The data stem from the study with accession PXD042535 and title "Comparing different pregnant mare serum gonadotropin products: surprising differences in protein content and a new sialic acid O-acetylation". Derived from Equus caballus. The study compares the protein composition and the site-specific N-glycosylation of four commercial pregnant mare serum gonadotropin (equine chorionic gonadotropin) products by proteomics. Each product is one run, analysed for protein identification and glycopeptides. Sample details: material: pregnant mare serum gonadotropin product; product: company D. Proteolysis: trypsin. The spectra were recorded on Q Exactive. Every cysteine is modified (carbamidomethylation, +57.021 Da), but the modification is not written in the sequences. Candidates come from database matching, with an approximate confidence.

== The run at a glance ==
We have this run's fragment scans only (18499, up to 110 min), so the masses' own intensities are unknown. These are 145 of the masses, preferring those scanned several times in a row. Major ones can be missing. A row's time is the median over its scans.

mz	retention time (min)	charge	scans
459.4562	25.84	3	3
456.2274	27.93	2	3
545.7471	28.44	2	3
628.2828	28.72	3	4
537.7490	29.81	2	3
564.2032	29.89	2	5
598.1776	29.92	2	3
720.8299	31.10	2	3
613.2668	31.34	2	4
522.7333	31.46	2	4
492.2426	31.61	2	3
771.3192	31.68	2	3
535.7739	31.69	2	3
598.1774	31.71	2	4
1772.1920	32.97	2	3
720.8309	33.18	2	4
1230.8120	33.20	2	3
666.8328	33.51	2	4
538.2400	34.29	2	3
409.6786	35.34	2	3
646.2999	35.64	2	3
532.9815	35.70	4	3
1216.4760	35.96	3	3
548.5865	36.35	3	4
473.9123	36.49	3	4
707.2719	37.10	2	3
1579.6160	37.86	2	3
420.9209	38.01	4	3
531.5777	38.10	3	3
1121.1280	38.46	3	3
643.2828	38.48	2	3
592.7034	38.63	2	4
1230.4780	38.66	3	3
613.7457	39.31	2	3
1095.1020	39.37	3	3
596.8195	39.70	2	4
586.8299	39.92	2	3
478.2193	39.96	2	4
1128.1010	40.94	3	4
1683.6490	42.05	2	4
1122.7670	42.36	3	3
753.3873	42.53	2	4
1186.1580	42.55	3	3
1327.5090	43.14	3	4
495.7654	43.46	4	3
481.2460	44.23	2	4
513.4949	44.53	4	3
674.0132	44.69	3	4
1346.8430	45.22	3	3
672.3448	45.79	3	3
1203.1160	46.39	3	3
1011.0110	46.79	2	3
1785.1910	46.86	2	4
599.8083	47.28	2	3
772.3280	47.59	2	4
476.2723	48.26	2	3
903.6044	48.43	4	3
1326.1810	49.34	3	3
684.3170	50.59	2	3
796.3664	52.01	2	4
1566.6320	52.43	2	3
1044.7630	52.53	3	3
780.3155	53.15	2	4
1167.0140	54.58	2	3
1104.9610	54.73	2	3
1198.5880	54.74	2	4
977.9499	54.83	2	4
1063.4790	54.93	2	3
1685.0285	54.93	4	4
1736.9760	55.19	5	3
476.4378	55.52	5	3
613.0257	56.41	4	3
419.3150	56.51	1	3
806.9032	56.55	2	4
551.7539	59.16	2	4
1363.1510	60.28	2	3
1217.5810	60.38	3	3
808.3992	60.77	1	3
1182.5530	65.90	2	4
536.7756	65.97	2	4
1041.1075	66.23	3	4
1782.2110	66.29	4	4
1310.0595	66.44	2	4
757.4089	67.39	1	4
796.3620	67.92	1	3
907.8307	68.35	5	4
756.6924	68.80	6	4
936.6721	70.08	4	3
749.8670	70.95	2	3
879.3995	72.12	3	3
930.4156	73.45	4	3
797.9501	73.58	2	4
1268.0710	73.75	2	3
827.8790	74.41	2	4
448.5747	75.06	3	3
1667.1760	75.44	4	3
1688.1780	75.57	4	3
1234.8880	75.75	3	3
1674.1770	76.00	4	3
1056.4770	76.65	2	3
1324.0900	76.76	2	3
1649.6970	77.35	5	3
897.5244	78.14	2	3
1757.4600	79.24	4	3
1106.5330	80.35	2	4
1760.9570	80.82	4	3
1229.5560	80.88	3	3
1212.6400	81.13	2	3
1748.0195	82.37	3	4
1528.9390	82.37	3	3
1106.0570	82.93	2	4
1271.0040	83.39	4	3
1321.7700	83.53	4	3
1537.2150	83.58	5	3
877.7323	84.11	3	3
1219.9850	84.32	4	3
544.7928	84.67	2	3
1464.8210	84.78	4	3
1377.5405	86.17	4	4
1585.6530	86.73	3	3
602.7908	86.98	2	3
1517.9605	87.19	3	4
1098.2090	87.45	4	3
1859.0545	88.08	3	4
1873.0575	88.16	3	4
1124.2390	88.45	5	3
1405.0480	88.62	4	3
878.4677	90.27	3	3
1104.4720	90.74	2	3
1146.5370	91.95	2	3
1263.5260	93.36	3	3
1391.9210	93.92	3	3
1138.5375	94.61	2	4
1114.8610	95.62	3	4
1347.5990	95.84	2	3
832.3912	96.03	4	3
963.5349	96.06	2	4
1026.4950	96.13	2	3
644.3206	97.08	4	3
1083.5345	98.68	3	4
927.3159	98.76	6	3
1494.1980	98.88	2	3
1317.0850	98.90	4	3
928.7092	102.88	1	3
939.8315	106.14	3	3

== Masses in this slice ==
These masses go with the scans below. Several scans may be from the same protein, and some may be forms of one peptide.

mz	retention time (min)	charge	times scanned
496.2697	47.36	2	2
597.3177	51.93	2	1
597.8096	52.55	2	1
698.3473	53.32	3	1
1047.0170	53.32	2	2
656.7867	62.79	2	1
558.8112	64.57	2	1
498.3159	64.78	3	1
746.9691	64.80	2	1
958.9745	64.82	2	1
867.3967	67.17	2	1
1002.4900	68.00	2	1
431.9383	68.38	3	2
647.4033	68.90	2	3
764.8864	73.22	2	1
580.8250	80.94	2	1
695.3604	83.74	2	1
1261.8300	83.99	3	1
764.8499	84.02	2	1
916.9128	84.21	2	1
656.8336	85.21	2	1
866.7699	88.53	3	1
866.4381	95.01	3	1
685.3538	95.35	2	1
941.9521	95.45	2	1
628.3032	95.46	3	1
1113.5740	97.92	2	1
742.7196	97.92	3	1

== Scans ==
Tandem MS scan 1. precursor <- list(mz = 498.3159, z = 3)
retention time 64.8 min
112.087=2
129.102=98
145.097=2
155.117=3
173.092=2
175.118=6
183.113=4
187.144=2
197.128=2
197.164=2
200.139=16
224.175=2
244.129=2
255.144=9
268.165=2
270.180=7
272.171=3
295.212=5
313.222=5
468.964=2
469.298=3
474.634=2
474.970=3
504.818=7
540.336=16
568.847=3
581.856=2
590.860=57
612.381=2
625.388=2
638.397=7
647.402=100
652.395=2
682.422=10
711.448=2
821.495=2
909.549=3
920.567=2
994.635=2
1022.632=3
Best match: AKLTAAVRPLSLPR
Estimated confidence: 99%
Source protein: Putative equine mast cell protease-1 (Q70T74)
Fragment matches:
m/z 112.087: imm R-NH3
m/z 145.097: int TA-CO
m/z 173.092: int TA
m/z 175.118: y1
m/z 183.113: b2-NH3
m/z 200.139: b2
m/z 244.129: int TAA
m/z 255.144: y2-NH3
m/z 272.171: y2
m/z 295.212: b3-H2O
m/z 313.222: b3
m/z 469.298: y8 2+
m/z 474.634: y13 3+
m/z 474.970: y13 3+ isotope
m/z 504.818: y9 2+
m/z 540.336: y10 2+
m/z 581.856: y11-H2O 2+
m/z 590.860: y11 2+
m/z 647.402: y12 2+
m/z 682.422: y6
m/z 711.448: y13 2+
m/z 821.495: y7-NH3
m/z 920.567: y8-NH3

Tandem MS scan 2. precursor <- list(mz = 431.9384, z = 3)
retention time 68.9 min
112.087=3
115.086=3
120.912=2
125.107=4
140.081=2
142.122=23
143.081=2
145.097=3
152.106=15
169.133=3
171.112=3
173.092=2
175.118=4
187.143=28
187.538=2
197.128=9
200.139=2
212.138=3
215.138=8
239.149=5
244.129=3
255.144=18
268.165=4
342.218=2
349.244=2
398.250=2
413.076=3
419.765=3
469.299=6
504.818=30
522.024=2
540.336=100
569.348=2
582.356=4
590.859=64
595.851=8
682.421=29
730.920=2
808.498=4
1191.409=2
Relative to scan 1, the neutral mass is about 199.13 Da lighter. Recurring here: scan 1's y1, y6, y8 2+, y9 2+, y10 2+ and y11 2+.
Best match: LTAAVRPLSLPR
Estimated confidence: 99%
Source protein: Putative equine mast cell protease-1 (Q70T74)
Fragment matches:
m/z 112.087: imm R-NH3
m/z 115.086: int AA-CO
m/z 143.081: int AA
m/z 145.097: int TA-CO
m/z 171.112: int AV
m/z 173.092: int TA
m/z 175.118: y1
m/z 187.143: a2
m/z 197.128: b2-H2O
m/z 215.138: b2
m/z 244.129: int TAA
m/z 255.144: y2-NH3
m/z 268.165: b3-H2O
m/z 398.250: int AAVR
m/z 419.765: y7 2+
m/z 469.299: y8 2+
m/z 504.818: y9 2+
m/z 540.336: y10 2+
m/z 590.859: y11 2+
m/z 682.421: y6

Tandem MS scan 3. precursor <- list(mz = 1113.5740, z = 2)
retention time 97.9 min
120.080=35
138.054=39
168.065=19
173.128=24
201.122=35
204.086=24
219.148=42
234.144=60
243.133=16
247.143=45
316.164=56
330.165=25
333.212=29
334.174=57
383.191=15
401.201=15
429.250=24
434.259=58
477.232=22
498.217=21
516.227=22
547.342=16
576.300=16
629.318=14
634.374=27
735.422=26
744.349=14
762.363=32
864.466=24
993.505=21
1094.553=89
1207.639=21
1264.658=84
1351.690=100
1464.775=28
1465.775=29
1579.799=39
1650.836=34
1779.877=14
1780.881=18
Best match: VFSLEADLSGITEETSLTVSK
Estimated confidence: 75%
Fragment matches:
m/z 120.080: imm F
m/z 173.128: int SL-CO
m/z 201.122: int SL
m/z 219.148: a2
m/z 234.144: y2
m/z 243.133: int LE
m/z 247.143: b2
m/z 316.164: b3-H2O
m/z 330.165: int SLE
m/z 333.212: y3
m/z 334.174: b3
m/z 401.201: int SLEA
m/z 429.250: b4-H2O
m/z 434.259: y4
m/z 477.232: int FSLE
m/z 547.342: y5
m/z 576.300: b5
m/z 634.374: y6
m/z 735.422: y7
m/z 744.349: b7-H2O
m/z 762.363: b7
m/z 864.466: y8
m/z 993.505: y9
m/z 1094.553: y10
m/z 1207.639: y11
m/z 1264.658: y12
m/z 1351.690: y13
m/z 1464.775: y14
m/z 1465.775: y14 isotope
m/z 1579.799: y15
m/z 1650.836: y16
m/z 1779.877: y17
m/z 1780.881: y17 isotope

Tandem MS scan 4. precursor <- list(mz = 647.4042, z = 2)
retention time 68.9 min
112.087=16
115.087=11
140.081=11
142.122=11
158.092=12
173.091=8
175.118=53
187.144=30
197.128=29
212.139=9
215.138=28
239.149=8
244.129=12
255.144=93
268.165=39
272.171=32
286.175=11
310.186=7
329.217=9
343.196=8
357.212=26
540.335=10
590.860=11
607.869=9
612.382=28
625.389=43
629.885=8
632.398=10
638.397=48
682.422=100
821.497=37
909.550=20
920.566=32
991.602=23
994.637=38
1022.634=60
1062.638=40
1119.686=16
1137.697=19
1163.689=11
Same neutral mass as scan 2, in a different charge state and at about the same time. Recurring here: scan 2's b2, y1, y6, y10 2+ and y11 2+.
Best match: LTAAVRPLSLPR
Estimated confidence: 99%
Source protein: Putative equine mast cell protease-1 (Q70T74)
Fragment matches:
m/z 112.087: imm R-NH3
m/z 158.092: y1-NH3
m/z 173.091: int TA
m/z 175.118: y1
m/z 187.144: a2
m/z 197.128: b2-H2O
m/z 215.138: b2
m/z 244.129: int TAA
m/z 255.144: y2-NH3
m/z 268.165: b3-H2O
m/z 272.171: y2
m/z 286.175: b3
m/z 329.217: a4
m/z 343.196: int TAAV
m/z 357.212: b4
m/z 540.335: y10 2+
m/z 590.860: y11 2+
m/z 612.382: b6
m/z 638.397: precursor-H2O 2+
m/z 682.422: y6
m/z 821.497: y7-NH3
m/z 909.550: b9
m/z 920.566: y8-NH3
m/z 991.602: y9-NH3
m/z 994.637: a10
m/z 1022.634: b10
m/z 1062.638: y10-NH3
m/z 1119.686: b11
m/z 1163.689: y11-NH3

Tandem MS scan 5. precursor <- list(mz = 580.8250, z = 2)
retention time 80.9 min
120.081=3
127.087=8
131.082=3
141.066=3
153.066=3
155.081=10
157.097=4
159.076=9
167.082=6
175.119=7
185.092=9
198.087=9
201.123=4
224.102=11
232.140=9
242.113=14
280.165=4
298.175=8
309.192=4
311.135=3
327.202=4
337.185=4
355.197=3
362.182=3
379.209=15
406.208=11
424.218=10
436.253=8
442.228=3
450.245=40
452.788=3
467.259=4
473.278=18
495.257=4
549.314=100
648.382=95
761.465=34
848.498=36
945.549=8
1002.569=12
Best match: ASGPSLVVAFGR
Estimated confidence: 99%
Source protein: Lysosome-associated membrane glycoprotein 1 (LAMP1, A0A9L0TAL9)
Fragment matches:
m/z 120.081: imm F
m/z 127.087: int GP-CO
m/z 131.082: a2
m/z 141.066: b2-H2O
m/z 155.081: int GP
m/z 157.097: int PS-CO
m/z 159.076: b2
m/z 167.082: int PS-H2O
m/z 175.119: y1
m/z 185.092: int PS
m/z 198.087: b3-H2O
m/z 201.123: int SL
m/z 224.102: int SGP-H2O
m/z 232.140: y2
m/z 242.113: int SGP
m/z 280.165: int PSL-H2O
m/z 298.175: int PSL
m/z 355.197: int GPSL
m/z 362.182: y3-NH3
m/z 379.209: y3
m/z 450.245: y4
m/z 473.278: y9 2+
m/z 495.257: b6-H2O
m/z 549.314: y5
m/z 648.382: y6
m/z 761.465: y7
m/z 848.498: y8
m/z 945.549: y9
m/z 1002.569: y10

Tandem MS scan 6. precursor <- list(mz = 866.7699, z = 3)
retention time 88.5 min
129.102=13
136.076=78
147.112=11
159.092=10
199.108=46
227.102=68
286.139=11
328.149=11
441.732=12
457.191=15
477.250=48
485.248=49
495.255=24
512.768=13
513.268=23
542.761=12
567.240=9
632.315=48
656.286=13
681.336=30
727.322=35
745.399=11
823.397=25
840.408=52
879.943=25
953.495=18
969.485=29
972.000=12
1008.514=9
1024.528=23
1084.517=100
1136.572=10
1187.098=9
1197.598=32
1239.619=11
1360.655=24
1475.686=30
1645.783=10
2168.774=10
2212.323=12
Best match: not identified

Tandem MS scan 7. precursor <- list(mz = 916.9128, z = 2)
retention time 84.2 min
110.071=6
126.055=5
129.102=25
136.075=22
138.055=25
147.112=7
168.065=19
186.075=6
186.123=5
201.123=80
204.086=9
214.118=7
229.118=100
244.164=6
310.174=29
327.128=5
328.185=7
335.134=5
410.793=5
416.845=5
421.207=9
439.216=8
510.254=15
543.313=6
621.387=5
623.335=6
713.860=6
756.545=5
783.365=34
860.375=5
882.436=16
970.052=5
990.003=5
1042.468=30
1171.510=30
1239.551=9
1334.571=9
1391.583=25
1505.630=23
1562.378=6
Best match: DLVNGYECVCLAEYK
Estimated confidence: 99%
Source protein: Delta and Notch-like epidermal growth factor-related receptor (DNER, A0A3Q2HIA5)
Fragment matches:
m/z 129.102: y1-H2O
m/z 136.075: imm Y
m/z 147.112: y1
m/z 186.123: int VN-CO
m/z 201.123: a2
m/z 214.118: int VN
m/z 229.118: b2
m/z 310.174: y2
m/z 328.185: b3
m/z 335.134: int NGY
m/z 421.207: y3-H2O
m/z 439.216: y3
m/z 510.254: y4
m/z 623.335: y5
m/z 783.365: y6
m/z 882.436: y7
m/z 1042.468: y8
m/z 1171.510: y9
m/z 1334.571: y10
m/z 1391.583: y11
m/z 1505.630: y12

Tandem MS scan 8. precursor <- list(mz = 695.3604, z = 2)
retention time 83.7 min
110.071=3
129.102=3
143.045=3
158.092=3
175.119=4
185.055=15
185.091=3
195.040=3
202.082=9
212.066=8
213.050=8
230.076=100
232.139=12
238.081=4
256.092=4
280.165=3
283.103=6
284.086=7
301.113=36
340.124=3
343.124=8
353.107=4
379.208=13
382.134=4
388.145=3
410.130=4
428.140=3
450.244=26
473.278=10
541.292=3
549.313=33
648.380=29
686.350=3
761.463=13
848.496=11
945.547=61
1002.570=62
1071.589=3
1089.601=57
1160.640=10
Relative to scan 5, the neutral mass is about 229.07 Da heavier. Shared peaks include scan 5's y4, y5, y6, y7, y8, y9, y9 2+ and y10. Moved by the same mass: scan 5's b2 to 388.145 (b4 here).
Best match: DNASGPSLVVAFGR
Estimated confidence: 99%
Source protein: Lysosome-associated membrane glycoprotein 1 (LAMP1, A0A9L0TAL9)
Fragment matches:
m/z 158.092: y1-NH3
m/z 175.119: y1
m/z 185.091: int PS
m/z 202.082: a2
m/z 212.066: b2-H2O
m/z 213.050: b2-NH3
m/z 230.076: b2
m/z 232.139: y2
m/z 283.103: b3-H2O
m/z 284.086: b3-NH3
m/z 301.113: b3
m/z 379.208: y3
m/z 388.145: b4
m/z 428.140: b5-NH3
m/z 450.244: y4
m/z 473.278: y9 2+
m/z 549.313: y5
m/z 648.380: y6
m/z 686.350: precursor-H2O 2+
m/z 761.463: y7
m/z 848.496: y8
m/z 945.547: y9
m/z 1002.570: y10
m/z 1071.589: y11-H2O
m/z 1089.601: y11
m/z 1160.640: y12

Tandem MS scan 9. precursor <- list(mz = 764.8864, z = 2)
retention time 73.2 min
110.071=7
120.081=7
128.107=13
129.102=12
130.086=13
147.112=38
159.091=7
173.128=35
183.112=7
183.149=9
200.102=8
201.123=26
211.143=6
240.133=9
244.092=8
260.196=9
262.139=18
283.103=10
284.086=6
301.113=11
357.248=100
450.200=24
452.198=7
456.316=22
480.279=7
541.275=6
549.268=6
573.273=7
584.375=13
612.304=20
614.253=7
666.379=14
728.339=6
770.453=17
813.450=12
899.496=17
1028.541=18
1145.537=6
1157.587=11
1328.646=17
Best match: VTGNEEEWQVPLK
Estimated confidence: 99%
Source protein: CD48 molecule (A0A9L0TCZ0)
Fragment matches:
m/z 129.102: y1-H2O
m/z 130.086: y1-NH3
m/z 147.112: y1
m/z 159.091: imm W
m/z 173.128: a2
m/z 183.112: b2-H2O
m/z 183.149: int PL-CO
m/z 201.123: b2
m/z 211.143: int PL
m/z 240.133: b3-H2O
m/z 244.092: int NE
m/z 260.196: y2
m/z 283.103: int GNE-H2O
m/z 301.113: int GNE
m/z 357.248: y3
m/z 456.316: y4
m/z 584.375: y5
m/z 770.453: y6
m/z 899.496: y7
m/z 1028.541: y8
m/z 1157.587: y9
m/z 1328.646: y11

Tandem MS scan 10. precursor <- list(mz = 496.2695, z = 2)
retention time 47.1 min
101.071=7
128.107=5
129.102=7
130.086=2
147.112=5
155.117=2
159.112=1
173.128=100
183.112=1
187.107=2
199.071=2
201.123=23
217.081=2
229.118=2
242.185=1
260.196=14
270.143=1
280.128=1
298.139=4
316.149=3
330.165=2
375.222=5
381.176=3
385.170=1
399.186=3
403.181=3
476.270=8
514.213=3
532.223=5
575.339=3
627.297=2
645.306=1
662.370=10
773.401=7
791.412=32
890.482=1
Best match: TVESVTDIK
Estimated confidence: 99%
Source protein: Lysosome-associated membrane glycoprotein 1 (LAMP1, A0A9L0TAL9)
Fragment matches:
m/z 129.102: y1-H2O
m/z 130.086: y1-NH3
m/z 147.112: y1
m/z 159.112: int SV-CO
m/z 173.128: a2
m/z 183.112: b2-H2O
m/z 187.107: int SV
m/z 199.071: int ES-H2O
m/z 201.123: b2
m/z 217.081: int ES
m/z 229.118: int VE
m/z 242.185: y2-H2O
m/z 260.196: y2
m/z 298.139: int VES-H2O
m/z 316.149: int VES
m/z 330.165: b3
m/z 375.222: y3
m/z 399.186: b4-H2O
m/z 403.181: int SVTD
m/z 476.270: y4
m/z 575.339: y5
m/z 662.370: y6
m/z 773.401: y7-H2O
m/z 791.412: y7
m/z 890.482: y8

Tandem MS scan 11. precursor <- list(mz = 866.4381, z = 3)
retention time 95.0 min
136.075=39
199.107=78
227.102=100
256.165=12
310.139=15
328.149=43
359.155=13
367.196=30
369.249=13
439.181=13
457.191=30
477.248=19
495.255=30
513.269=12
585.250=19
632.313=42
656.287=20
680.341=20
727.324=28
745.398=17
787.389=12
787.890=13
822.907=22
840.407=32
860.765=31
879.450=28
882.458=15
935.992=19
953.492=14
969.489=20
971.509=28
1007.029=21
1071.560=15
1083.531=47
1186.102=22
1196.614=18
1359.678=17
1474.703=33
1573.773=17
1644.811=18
Best match: ESIHSIQGSIVSPHTAATNGGYSRK
Estimated confidence: 40%
Source protein: Cilia and flagella associated protein 276 (CFAP276, F6WJY6), if the peptide is right
Fragment matches:
m/z 136.075: imm Y
m/z 477.248: y9 2+
m/z 680.341: y13 2+
m/z 787.389: b15 2+
m/z 787.890: b15 2+ isotope
m/z 822.907: b16 2+
m/z 860.765: precursor-NH3 3+
m/z 882.458: y8
m/z 953.492: y9
m/z 1359.678: y13
m/z 1573.773: b15
m/z 1644.811: b16

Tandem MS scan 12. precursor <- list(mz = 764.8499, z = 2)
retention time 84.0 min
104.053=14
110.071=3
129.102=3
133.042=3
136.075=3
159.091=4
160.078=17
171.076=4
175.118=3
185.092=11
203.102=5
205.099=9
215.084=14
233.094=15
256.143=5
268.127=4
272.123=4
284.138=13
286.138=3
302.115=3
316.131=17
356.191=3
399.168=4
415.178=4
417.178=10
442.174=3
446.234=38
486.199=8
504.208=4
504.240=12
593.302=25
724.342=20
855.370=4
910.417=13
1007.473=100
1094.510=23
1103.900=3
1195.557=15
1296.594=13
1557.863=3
Best match: MTTTSPWMFPSSR
Estimated confidence: 99%
Source protein: Phosphatidylcholine-sterol acyltransferase (LCAT, F6ZJP9)
Fragment matches:
m/z 104.053: imm M
m/z 159.091: imm W
m/z 175.118: y1
m/z 185.092: int SP
m/z 203.102: int TT
m/z 205.099: a2
m/z 215.084: b2-H2O
m/z 233.094: b2
m/z 256.143: int PW-CO
m/z 268.127: int TSP-H2O
m/z 272.123: int PSS
m/z 284.138: int PW
m/z 286.138: int TSP
m/z 316.131: b3-H2O
m/z 415.178: int PWM
m/z 417.178: b4-H2O
m/z 446.234: y4
m/z 504.208: b5-H2O
m/z 504.240: y8 2+
m/z 593.302: y5
m/z 724.342: y6
m/z 910.417: y7
m/z 1007.473: y8
m/z 1094.510: y9
m/z 1195.557: y10
m/z 1296.594: y11

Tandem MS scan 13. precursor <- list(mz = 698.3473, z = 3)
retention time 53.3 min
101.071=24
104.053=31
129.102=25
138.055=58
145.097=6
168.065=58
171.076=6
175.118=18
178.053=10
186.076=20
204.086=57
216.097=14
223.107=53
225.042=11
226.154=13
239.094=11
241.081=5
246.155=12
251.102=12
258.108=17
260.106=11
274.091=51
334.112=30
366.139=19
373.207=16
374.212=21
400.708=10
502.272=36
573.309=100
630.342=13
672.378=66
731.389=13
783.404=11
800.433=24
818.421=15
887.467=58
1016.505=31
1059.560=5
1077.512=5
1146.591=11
Best match: TAKDTLTSMQESQVAQQAR
Estimated confidence: 99%
Source protein: Apolipoprotein C-III (APOC3, P0DN28)
Fragment matches:
m/z 101.071: imm Q
m/z 104.053: imm M
m/z 145.097: a2
m/z 175.118: y1
m/z 216.097: int SQ
m/z 246.155: y2
m/z 258.108: int QE
m/z 260.106: int MQ
m/z 374.212: y3
m/z 400.708: b8-H2O 2+
m/z 502.272: y4
m/z 573.309: y5
m/z 630.342: b6
m/z 672.378: y6
m/z 731.389: b7
m/z 783.404: y7-NH3
m/z 800.433: y7
m/z 818.421: b8
m/z 887.467: y8
m/z 1016.505: y9
m/z 1077.512: b10

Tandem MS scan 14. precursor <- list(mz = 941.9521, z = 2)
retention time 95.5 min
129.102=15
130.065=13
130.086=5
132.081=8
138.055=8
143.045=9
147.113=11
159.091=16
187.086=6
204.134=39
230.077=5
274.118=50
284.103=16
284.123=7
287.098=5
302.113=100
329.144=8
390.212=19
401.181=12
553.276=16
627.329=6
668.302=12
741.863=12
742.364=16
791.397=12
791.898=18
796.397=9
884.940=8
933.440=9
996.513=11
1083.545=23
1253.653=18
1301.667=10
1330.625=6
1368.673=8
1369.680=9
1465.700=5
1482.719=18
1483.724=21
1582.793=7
Best match: DWVNDGLSSLKDYWGK
Estimated confidence: 99%
Source protein: Apolipoprotein C-III (APOC3, P0DN28)
Fragment matches:
m/z 129.102: y1-H2O
m/z 130.086: y1-NH3
m/z 147.113: y1
m/z 159.091: imm W
m/z 204.134: y2
m/z 230.077: int ND
m/z 274.118: a2
m/z 284.103: b2-H2O
m/z 287.098: int NDG
m/z 302.113: b2
m/z 329.144: int VND
m/z 390.212: y3
m/z 401.181: b3
m/z 553.276: y4
m/z 627.329: y11 2+
m/z 668.302: y5
m/z 741.863: y13 2+
m/z 742.364: y13 2+ isotope
m/z 791.397: y14 2+
m/z 791.898: y14 2+ isotope
m/z 796.397: y6
m/z 933.440: precursor-NH3 2+
m/z 996.513: y8
m/z 1083.545: y9
m/z 1253.653: y11
m/z 1330.625: b12
m/z 1368.673: y12
m/z 1369.680: y12 isotope
m/z 1465.700: y13-NH3
m/z 1482.719: y13
m/z 1483.724: y13 isotope

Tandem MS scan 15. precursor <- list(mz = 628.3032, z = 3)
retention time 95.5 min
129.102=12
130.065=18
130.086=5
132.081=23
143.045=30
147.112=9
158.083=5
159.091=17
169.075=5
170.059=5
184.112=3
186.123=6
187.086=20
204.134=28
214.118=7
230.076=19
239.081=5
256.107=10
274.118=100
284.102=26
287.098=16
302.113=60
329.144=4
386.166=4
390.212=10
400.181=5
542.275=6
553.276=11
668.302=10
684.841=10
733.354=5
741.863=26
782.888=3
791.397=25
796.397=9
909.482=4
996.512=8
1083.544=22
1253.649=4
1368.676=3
Same neutral mass as scan 14, in a different charge state and at about the same time. The peaks in common include scan 14's y5, y6, y8, y9, y11, y12, y13 2+ and y14 2+.
Best match: DWVNDGLSSLKDYWGK
Estimated confidence: 99%
Source protein: Apolipoprotein C-III (APOC3, P0DN28)
Fragment matches:
m/z 129.102: y1-H2O
m/z 130.086: y1-NH3
m/z 147.112: y1
m/z 159.091: imm W
m/z 186.123: y2-H2O
m/z 204.134: y2
m/z 214.118: int VN
m/z 230.076: int ND
m/z 274.118: a2
m/z 284.102: b2-H2O
m/z 287.098: int NDG
m/z 302.113: b2
m/z 329.144: int VND
m/z 386.166: int VNDG
m/z 390.212: y3
m/z 400.181: int NDGL
m/z 542.275: y9 2+
m/z 553.276: y4
m/z 668.302: y5
m/z 684.841: y12 2+
m/z 733.354: y13-NH3 2+
m/z 741.863: y13 2+
m/z 782.888: y14-NH3 2+
m/z 791.397: y14 2+
m/z 796.397: y6
m/z 909.482: y7
m/z 996.512: y8
m/z 1083.544: y9
m/z 1253.649: y11
m/z 1368.676: y12

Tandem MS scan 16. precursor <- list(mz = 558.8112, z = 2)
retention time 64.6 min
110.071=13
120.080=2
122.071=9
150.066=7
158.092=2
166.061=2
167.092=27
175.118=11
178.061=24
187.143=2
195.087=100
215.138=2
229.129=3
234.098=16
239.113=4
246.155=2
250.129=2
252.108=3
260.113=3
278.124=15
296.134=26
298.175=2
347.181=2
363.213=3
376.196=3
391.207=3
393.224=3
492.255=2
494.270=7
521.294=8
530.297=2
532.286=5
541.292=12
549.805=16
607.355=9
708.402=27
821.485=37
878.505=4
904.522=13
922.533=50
Best match: GHTLTLTFAR
Estimated confidence: 99%
Source protein: Lysosome-associated membrane glycoprotein 1 (LAMP1, A0A9L0TAL9)
Fragment matches:
m/z 110.071: imm H
m/z 120.080: imm F
m/z 158.092: y1-NH3
m/z 167.092: a2
m/z 175.118: y1
m/z 187.143: int TL-CO
m/z 195.087: b2
m/z 215.138: int TL
m/z 229.129: y2-NH3
m/z 239.113: int HT
m/z 246.155: y2
m/z 278.124: b3-H2O
m/z 296.134: b3
m/z 376.196: y3-NH3
m/z 391.207: b4-H2O
m/z 393.224: y3
m/z 492.255: b5-H2O
m/z 494.270: y4
m/z 521.294: y9-H2O 2+
m/z 530.297: y9 2+
m/z 549.805: precursor-H2O 2+
m/z 607.355: y5
m/z 708.402: y6
m/z 821.485: y7
m/z 904.522: y8-H2O
m/z 922.533: y8

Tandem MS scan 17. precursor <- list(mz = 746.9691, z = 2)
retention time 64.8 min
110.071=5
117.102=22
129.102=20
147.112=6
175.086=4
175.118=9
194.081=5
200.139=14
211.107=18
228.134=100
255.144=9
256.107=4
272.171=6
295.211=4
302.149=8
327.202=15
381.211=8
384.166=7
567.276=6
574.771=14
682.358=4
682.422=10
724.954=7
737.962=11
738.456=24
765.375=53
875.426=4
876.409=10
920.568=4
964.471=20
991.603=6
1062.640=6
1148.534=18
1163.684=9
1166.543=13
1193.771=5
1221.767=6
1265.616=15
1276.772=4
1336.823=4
The same neutral mass as scan 1, at another charge and at about the same time. Recurring here: that scan's b2, y1, y2 and y6.
Best match: AKLTAAVRPLSLPR
Estimated confidence: 90%
Source protein: Putative equine mast cell protease-1 (Q70T74)
Fragment matches:
m/z 175.118: y1
m/z 200.139: b2
m/z 255.144: y2-NH3
m/z 272.171: y2
m/z 295.211: b3-H2O
m/z 682.422: y6
m/z 737.962: precursor-H2O 2+
m/z 738.456: precursor-NH3 2+
m/z 920.568: y8-NH3
m/z 991.603: y9-NH3
m/z 1062.640: y10-NH3
m/z 1163.684: y11-NH3
m/z 1193.771: a12
m/z 1221.767: b12
m/z 1276.772: y12-NH3

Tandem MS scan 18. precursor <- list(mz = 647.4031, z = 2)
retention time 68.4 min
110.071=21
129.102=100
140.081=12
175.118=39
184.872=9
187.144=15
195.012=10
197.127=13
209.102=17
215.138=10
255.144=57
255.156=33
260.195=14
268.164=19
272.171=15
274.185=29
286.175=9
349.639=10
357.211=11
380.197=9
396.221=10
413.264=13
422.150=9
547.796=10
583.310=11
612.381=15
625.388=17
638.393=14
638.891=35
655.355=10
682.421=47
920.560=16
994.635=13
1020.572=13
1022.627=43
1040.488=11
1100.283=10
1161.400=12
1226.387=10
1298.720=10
The same neutral mass as scan 2, in a different charge state and at about the same time. Recurring here: scan 2's b2, y1 and y6.
Best match: LTAAVRPLSLPR
Estimated confidence: 99%
Source protein: Putative equine mast cell protease-1 (Q70T74)
Fragment matches:
m/z 175.118: y1
m/z 187.144: a2
m/z 197.127: b2-H2O
m/z 215.138: b2
m/z 255.144: y2-NH3
m/z 268.164: b3-H2O
m/z 272.171: y2
m/z 286.175: b3
m/z 357.211: b4
m/z 612.381: b6
m/z 638.393: precursor-H2O 2+
m/z 638.891: precursor-NH3 2+
m/z 682.421: y6
m/z 920.560: y8-NH3
m/z 994.635: a10
m/z 1022.627: b10

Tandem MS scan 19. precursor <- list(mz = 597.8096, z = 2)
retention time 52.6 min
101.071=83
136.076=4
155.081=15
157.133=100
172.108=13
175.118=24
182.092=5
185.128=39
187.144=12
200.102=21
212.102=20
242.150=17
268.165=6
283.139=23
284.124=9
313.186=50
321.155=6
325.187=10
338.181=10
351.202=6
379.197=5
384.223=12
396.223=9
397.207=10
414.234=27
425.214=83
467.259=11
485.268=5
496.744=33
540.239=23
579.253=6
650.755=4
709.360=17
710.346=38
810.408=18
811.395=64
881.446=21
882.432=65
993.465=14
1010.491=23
Best match: ALQATIGN(+0.98)SYR
Estimated confidence: 99%
Source protein: Lysosome-associated membrane glycoprotein 1 (LAMP1, A0A9L0TAL9)
Fragment matches:
m/z 101.071: imm Q
m/z 136.076: imm Y
m/z 157.133: a2
m/z 172.108: int QA-CO
m/z 175.118: y1
m/z 185.128: b2
m/z 200.102: int QA
m/z 242.150: int LQ
m/z 313.186: b3
m/z 321.155: y2-NH3
m/z 338.181: y2
m/z 384.223: b4
m/z 414.234: int LQAT
m/z 425.214: y3
m/z 467.259: b5-H2O
m/z 485.268: b5
m/z 496.744: y9-H2O 2+
m/z 540.239: y4
m/z 579.253: y5-H2O
m/z 710.346: y6
m/z 811.395: y7
m/z 882.432: y8
m/z 993.465: y9-NH3
m/z 1010.491: y9

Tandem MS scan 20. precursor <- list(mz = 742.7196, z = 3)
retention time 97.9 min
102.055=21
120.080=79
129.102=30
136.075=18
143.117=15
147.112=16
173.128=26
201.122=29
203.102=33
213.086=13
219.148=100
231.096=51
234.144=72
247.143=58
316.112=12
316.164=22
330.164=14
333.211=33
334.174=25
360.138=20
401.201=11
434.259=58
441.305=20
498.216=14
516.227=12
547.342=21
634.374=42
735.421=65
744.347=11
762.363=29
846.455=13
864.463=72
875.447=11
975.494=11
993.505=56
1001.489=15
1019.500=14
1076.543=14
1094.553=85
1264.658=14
Best match: VFSLEADLSGITEETSLTVSK
Estimated confidence: 75%
Fragment matches:
m/z 102.055: imm E
m/z 120.080: imm F
m/z 129.102: y1-H2O
m/z 147.112: y1
m/z 173.128: int SL-CO
m/z 201.122: int SL
m/z 203.102: int TE-CO
m/z 213.086: int TE-H2O
m/z 219.148: a2
m/z 231.096: int TE
m/z 234.144: y2
m/z 247.143: b2
m/z 316.112: int EAD
m/z 316.164: b3-H2O
m/z 330.164: int SLE
m/z 333.211: y3
m/z 334.174: b3
m/z 360.138: int TEE
m/z 401.201: int SLEA
m/z 434.259: y4
m/z 547.342: y5
m/z 634.374: y6
m/z 735.421: y7
m/z 744.347: b7-H2O
m/z 762.363: b7
m/z 846.455: y8-H2O
m/z 864.463: y8
m/z 875.447: b8
m/z 975.494: y9-H2O
m/z 993.505: y9
m/z 1001.489: b10-H2O
m/z 1019.500: b10
m/z 1076.543: y10-H2O
m/z 1094.553: y10
m/z 1264.658: y12

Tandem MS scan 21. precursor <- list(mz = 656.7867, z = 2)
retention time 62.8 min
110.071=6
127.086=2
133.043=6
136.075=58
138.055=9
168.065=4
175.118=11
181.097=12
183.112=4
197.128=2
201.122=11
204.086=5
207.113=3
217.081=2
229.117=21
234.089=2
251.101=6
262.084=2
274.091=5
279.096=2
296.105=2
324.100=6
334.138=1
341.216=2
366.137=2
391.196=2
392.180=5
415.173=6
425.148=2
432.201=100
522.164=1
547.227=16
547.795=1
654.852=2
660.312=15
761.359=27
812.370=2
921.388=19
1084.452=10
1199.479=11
Best match: IDYCTLDPCR
Estimated confidence: 99%
Source protein: Delta and Notch-like epidermal growth factor-related receptor (DNER, A0A3Q2HIA5)
Fragment matches:
m/z 133.043: imm C(cam)
m/z 136.075: imm Y
m/z 175.118: y1
m/z 201.122: a2
m/z 229.117: b2
m/z 234.089: int CT-CO
m/z 251.101: int DY-CO
m/z 262.084: int CT
m/z 279.096: int DY
m/z 296.105: int YC-CO
m/z 324.100: int YC
m/z 392.180: b3
m/z 415.173: y3-NH3
m/z 425.148: int YCT
m/z 432.201: y3
m/z 547.227: y4
m/z 660.312: y5
m/z 761.359: y6
m/z 921.388: y7
m/z 1084.452: y8
m/z 1199.479: y9

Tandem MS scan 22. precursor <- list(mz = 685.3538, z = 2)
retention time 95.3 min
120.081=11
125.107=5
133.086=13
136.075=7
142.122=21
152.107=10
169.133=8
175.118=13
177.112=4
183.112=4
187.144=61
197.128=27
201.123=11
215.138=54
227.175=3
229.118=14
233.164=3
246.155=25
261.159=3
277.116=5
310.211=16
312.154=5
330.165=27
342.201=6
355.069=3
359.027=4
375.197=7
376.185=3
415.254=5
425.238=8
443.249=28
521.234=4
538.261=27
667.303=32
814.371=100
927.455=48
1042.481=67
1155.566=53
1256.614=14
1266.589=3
Best match: LTLDIFEYEAR
Estimated confidence: 99%
Source protein: Adhesion G protein-coupled receptor F5 (ADGRF5, A0A9L0TRV1)
Fragment matches:
m/z 120.081: imm F
m/z 136.075: imm Y
m/z 175.118: y1
m/z 187.144: a2
m/z 197.128: b2-H2O
m/z 201.123: int LD-CO
m/z 215.138: b2
m/z 229.118: int LD
m/z 233.164: int IF-CO
m/z 246.155: y2
m/z 261.159: int IF
m/z 277.116: int FE
m/z 310.211: b3-H2O
m/z 312.154: int TLD-H2O
m/z 330.165: int TLD
m/z 342.201: int LDI
m/z 375.197: y3
m/z 376.185: int DIF
m/z 415.254: a4
m/z 425.238: b4-H2O
m/z 443.249: b4
m/z 521.234: y4-NH3
m/z 538.261: y4
m/z 667.303: y5
m/z 814.371: y6
m/z 927.455: y7
m/z 1042.481: y8
m/z 1155.566: y9
m/z 1256.614: y10

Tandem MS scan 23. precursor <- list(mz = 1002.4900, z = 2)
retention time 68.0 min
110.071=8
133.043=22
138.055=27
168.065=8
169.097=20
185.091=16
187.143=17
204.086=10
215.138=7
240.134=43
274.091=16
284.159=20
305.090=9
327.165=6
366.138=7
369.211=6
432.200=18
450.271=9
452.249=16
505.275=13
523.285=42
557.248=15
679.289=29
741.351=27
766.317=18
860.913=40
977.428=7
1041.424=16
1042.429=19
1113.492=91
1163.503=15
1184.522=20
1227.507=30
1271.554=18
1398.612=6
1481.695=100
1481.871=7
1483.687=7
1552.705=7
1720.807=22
Best match: SPVPAAPLSAPGPCAAQPCR
Estimated confidence: 90%
Source protein: Delta and Notch-like epidermal growth factor-related receptor (DNER, A0A3Q2HIA5)
Fragment matches:
m/z 133.043: imm C(cam)
m/z 169.097: int PA
m/z 185.091: b2
m/z 240.134: int PAA
m/z 284.159: b3
m/z 369.211: int APLS
m/z 432.200: y3
m/z 450.271: int PAAPL
m/z 452.249: b5
m/z 505.275: b6-H2O
m/z 523.285: b6
m/z 557.248: y10 2+
m/z 741.351: y14 2+
m/z 860.913: y17 2+
m/z 1113.492: y10
m/z 1184.522: y11
m/z 1271.554: y12
m/z 1481.695: y14
m/z 1720.807: y17

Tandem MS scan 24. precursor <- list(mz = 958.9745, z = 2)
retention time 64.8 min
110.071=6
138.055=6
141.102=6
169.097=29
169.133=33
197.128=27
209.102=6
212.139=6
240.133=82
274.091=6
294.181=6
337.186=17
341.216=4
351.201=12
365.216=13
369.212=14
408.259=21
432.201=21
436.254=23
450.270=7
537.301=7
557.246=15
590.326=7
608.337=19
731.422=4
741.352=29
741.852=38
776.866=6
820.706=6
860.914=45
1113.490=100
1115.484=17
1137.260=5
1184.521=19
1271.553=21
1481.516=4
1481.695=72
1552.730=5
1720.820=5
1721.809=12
Relative to scan 23, this peptide measures about 87.03 Da lighter. Shared peaks include scan 23's y10, y10 2+, y11, y12, y14, y14 2+, y17 and y17 2+. Moved by the same mass: that scan's b3 to 197.128 (b2 here), b5 to 365.216 (b4 here), b6 to 436.254 (b5 here).
Best match: PVPAAPLSAPGPCAAQPCR
Estimated confidence: 90%
Source protein: Delta and Notch-like epidermal growth factor-related receptor (DNER, A0A3Q2HIA5)
Fragment matches:
m/z 141.102: int PA-CO
m/z 169.097: int PA
m/z 169.133: a2
m/z 197.128: b2
m/z 240.133: int PAA
m/z 294.181: b3
m/z 337.186: int PAAP
m/z 365.216: b4
m/z 369.212: int APLS
m/z 408.259: a5
m/z 432.201: y3
m/z 436.254: b5
m/z 450.270: int PAAPL
m/z 537.301: int PAAPLS
m/z 557.246: y10 2+
m/z 741.352: y14 2+
m/z 741.852: y14 2+ isotope
m/z 776.866: y15 2+
m/z 860.914: y17 2+
m/z 1113.490: y10
m/z 1184.521: y11
m/z 1271.553: y12
m/z 1481.695: y14
m/z 1552.730: y15
m/z 1720.820: y17

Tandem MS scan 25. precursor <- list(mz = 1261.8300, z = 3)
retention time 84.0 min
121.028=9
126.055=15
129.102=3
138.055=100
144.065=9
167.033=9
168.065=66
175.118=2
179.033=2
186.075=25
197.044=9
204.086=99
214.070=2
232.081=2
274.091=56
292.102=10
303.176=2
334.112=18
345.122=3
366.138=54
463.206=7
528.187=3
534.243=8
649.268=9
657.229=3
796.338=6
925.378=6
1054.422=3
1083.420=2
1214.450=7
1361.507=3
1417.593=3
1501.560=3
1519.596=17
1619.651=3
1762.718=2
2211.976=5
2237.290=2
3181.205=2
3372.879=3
Best match: CTTKPSEATFSCNCDDQYVGTFCEEFDACQR
Estimated confidence: 90%
Source protein: Delta and Notch-like epidermal growth factor-related receptor (DNER, A0A3Q2HIA5)
Fragment matches:
m/z 175.118: y1
m/z 303.176: y2
m/z 345.122: b3-H2O
m/z 463.206: y3
m/z 534.243: y4
m/z 649.268: y5
m/z 796.338: y6
m/z 925.378: y7
m/z 1054.422: y8
m/z 1214.450: y9
m/z 1361.507: y10
m/z 1519.596: y12

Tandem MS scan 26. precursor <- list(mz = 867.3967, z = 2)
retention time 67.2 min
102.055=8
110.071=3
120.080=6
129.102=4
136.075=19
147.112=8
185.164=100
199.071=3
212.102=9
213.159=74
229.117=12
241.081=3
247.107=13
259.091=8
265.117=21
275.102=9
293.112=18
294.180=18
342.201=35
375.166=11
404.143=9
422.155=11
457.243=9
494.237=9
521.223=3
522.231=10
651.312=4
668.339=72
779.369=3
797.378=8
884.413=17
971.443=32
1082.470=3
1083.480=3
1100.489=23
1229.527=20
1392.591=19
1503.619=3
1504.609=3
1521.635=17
Best match: IVEYEESSEPNYFK
Estimated confidence: 99%
Source protein: CD48 molecule (A0A9L0TCZ0)
Fragment matches:
m/z 102.055: imm E
m/z 120.080: imm F
m/z 129.102: y1-H2O
m/z 136.075: imm Y
m/z 147.112: y1
m/z 185.164: a2
m/z 212.102: int PN
m/z 213.159: b2
m/z 229.117: int VE
m/z 241.081: int EE-H2O
m/z 259.091: int EE
m/z 265.117: int EY-CO
m/z 275.102: int EY-H2O
m/z 293.112: int EY
m/z 294.180: y2
m/z 342.201: b3
m/z 375.166: int PNY
m/z 404.143: int EYE-H2O
m/z 422.155: int EYE
m/z 457.243: y3
m/z 521.223: int VEYE
m/z 522.231: int PNYF
m/z 651.312: y5-NH3
m/z 668.339: y5
m/z 779.369: y6-H2O
m/z 797.378: y6
m/z 884.413: y7
m/z 971.443: y8
m/z 1082.470: y9-H2O
m/z 1083.480: y9-H2O isotope
m/z 1100.489: y9
m/z 1229.527: y10
m/z 1392.591: y11
m/z 1503.619: y12-H2O
m/z 1504.609: y12-NH3
m/z 1521.635: y12

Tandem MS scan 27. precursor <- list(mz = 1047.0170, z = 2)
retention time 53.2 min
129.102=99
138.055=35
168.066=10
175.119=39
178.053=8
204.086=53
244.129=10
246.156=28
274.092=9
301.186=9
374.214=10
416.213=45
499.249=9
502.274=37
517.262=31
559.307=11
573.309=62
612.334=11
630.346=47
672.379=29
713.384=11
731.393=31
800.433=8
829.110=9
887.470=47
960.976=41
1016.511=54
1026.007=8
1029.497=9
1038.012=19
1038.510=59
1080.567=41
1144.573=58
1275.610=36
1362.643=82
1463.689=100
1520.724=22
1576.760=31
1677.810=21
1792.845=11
Same neutral mass as scan 13, in a different charge state and at about the same time. Recurring here: scan 13's y2, y3, y4, y5, y6, y7, y8 and y9.
Best match: TAKDTLTSMQESQVAQQAR
Estimated confidence: 99%
Source protein: Apolipoprotein C-III (APOC3, P0DN28)
Fragment matches:
m/z 175.119: y1
m/z 244.129: int KD
m/z 246.156: y2
m/z 301.186: b3
m/z 374.214: y3
m/z 416.213: b4
m/z 499.249: b5-H2O
m/z 502.274: y4
m/z 517.262: b5
m/z 573.309: y5
m/z 612.334: b6-H2O
m/z 630.346: b6
m/z 672.379: y6
m/z 713.384: b7-H2O
m/z 731.393: b7
m/z 800.433: y7
m/z 887.470: y8
m/z 960.976: y17 2+
m/z 1016.511: y9
m/z 1038.012: precursor-H2O 2+
m/z 1038.510: precursor-NH3 2+
m/z 1144.573: y10
m/z 1275.610: y11
m/z 1362.643: y12
m/z 1463.689: y13
m/z 1520.724: b14
m/z 1576.760: y14
m/z 1677.810: y15
m/z 1792.845: y16

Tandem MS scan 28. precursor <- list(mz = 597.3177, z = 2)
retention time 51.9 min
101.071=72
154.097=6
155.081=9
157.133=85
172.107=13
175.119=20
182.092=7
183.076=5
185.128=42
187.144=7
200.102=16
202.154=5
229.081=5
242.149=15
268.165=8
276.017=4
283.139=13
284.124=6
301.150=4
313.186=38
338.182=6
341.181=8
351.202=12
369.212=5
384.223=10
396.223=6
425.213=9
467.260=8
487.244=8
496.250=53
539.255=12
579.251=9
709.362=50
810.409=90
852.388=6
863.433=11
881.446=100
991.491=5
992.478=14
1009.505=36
Relative to scan 19, this peptide measures about 0.98 Da lighter. Recurring here: that scan's b2, b3, b4, y1, y2 and y3. Shifted by that mass: that scan's y4 to 539.255, y6 to 709.362, y7 to 810.409, y8 to 881.446, y9 to 1009.505.
Best match: ALQATIGNSYR
Estimated confidence: 99%
Source protein: Lysosome-associated membrane glycoprotein 1 (LAMP1, A0A9L0TAL9)
Fragment matches:
m/z 101.071: imm Q
m/z 157.133: a2
m/z 172.107: int QA-CO
m/z 175.119: y1
m/z 185.128: b2
m/z 200.102: int QA
m/z 242.149: int LQ
m/z 283.139: int QAT-H2O
m/z 301.150: int QAT
m/z 313.186: b3
m/z 338.182: y2
m/z 384.223: b4
m/z 425.213: y3
m/z 467.260: b5-H2O
m/z 496.250: y9-H2O 2+
m/z 539.255: y4
m/z 579.251: y5-NH3
m/z 709.362: y6
m/z 810.409: y7
m/z 863.433: y8-H2O
m/z 881.446: y8
m/z 991.491: y9-H2O
m/z 992.478: y9-NH3
m/z 1009.505: y9

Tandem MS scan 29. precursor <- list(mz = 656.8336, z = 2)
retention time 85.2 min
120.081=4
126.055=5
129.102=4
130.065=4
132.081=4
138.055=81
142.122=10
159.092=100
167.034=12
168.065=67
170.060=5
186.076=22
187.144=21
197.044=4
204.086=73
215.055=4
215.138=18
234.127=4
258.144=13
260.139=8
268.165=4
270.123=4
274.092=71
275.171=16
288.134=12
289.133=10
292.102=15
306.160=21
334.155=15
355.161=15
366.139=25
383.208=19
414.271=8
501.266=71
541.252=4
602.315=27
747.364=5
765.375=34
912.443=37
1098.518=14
Best match: LTWFYTPEQK
Estimated confidence: 99%
Source protein: CD48 molecule (A0A9L0TCZ0)
Fragment matches:
m/z 120.081: imm F
m/z 129.102: y1-H2O
m/z 159.092: imm W
m/z 187.144: a2
m/z 215.138: b2
m/z 258.144: y2-NH3
m/z 260.139: int TW-CO
m/z 270.123: int TW-H2O
m/z 275.171: y2
m/z 288.134: int TW
m/z 306.160: int WF-CO
m/z 334.155: int WF
m/z 355.161: int PEQ
m/z 383.208: b3-H2O
m/z 501.266: y4
m/z 541.252: y8-NH3 2+
m/z 602.315: y5
m/z 747.364: y6-H2O
m/z 765.375: y6
m/z 912.443: y7
m/z 1098.518: y8

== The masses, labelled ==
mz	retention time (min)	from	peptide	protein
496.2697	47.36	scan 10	TVESVTDIK	LAMP1
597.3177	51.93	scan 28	ALQATIGNSYR	LAMP1
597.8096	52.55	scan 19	ALQATIGN(+0.98)SYR	LAMP1
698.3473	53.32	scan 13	TAKDTLTSMQESQVAQQAR	APOC3
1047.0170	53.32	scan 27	TAKDTLTSMQESQVAQQAR	APOC3
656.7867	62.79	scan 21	IDYCTLDPCR	DNER
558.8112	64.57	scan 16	GHTLTLTFAR	LAMP1
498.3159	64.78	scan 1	AKLTAAVRPLSLPR	Putative equine mast cell protease-1 (Q70T74)
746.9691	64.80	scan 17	AKLTAAVRPLSLPR	Putative equine mast cell protease-1 (Q70T74)
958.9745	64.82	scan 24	PVPAAPLSAPGPCAAQPCR	DNER
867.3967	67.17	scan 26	IVEYEESSEPNYFK	CD48 molecule (A0A9L0TCZ0)
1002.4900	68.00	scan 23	SPVPAAPLSAPGPCAAQPCR	DNER
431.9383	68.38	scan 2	LTAAVRPLSLPR	Putative equine mast cell protease-1 (Q70T74)
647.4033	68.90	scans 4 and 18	LTAAVRPLSLPR	Putative equine mast cell protease-1 (Q70T74)
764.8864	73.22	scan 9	VTGNEEEWQVPLK	CD48 molecule (A0A9L0TCZ0)
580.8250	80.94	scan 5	ASGPSLVVAFGR	LAMP1
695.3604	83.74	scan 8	DNASGPSLVVAFGR	LAMP1
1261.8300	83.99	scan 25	CTTKPSEATFSCNCDDQYVGTFCEEFDACQR	DNER
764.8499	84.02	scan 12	MTTTSPWMFPSSR	LCAT
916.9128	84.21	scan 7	DLVNGYECVCLAEYK	DNER
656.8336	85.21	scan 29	LTWFYTPEQK	CD48 molecule (A0A9L0TCZ0)
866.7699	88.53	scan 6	unassigned	-
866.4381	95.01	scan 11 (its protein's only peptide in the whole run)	ESIHSIQGSIVSPHTAATNGGYSRK (only a guess)	CFAP276, if the peptide is right (rests on one peptide)
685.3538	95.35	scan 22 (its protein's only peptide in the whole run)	LTLDIFEYEAR	ADGRF5 (rests on one peptide)
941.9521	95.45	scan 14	DWVNDGLSSLKDYWGK	APOC3
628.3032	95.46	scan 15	DWVNDGLSSLKDYWGK	APOC3
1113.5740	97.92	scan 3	VFSLEADLSGITEETSLTVSK (uncertain)	-
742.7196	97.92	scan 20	VFSLEADLSGITEETSLTVSK (uncertain)	-

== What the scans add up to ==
- Scans 1, 2, 4, 17 and 18: 2 peptides of Putative equine mast cell protease-1 (Q70T74). These scans cover residues 118-131 of its 247 residues.
- Scans 5, 8, 10, 16, 19 and 28: 5 peptides of Lysosome-associated membrane glycoprotein 1 (LAMP1, A0A9L0TAL9). These scans cover residues 103-126, 158-166 and 347-357 of its 437 residues.
- Scans 7, 21, 23, 24 and 25: 5 peptides of Delta and Notch-like epidermal growth factor-related receptor (DNER, A0A3Q2HIA5). These scans cover residues 34-53, 322-352, 390-399 and 519-533 of its 734 residues.
- Scans 9, 26 and 29: 3 peptides of CD48 molecule (A0A9L0TCZ0). These scans cover residues 126-149 and 185-197 of its 313 residues.
- Scans 13, 14, 15 and 27: 2 peptides of Apolipoprotein C-III (APOC3, P0DN28). These scans cover residues 40-74 of its 97 residues.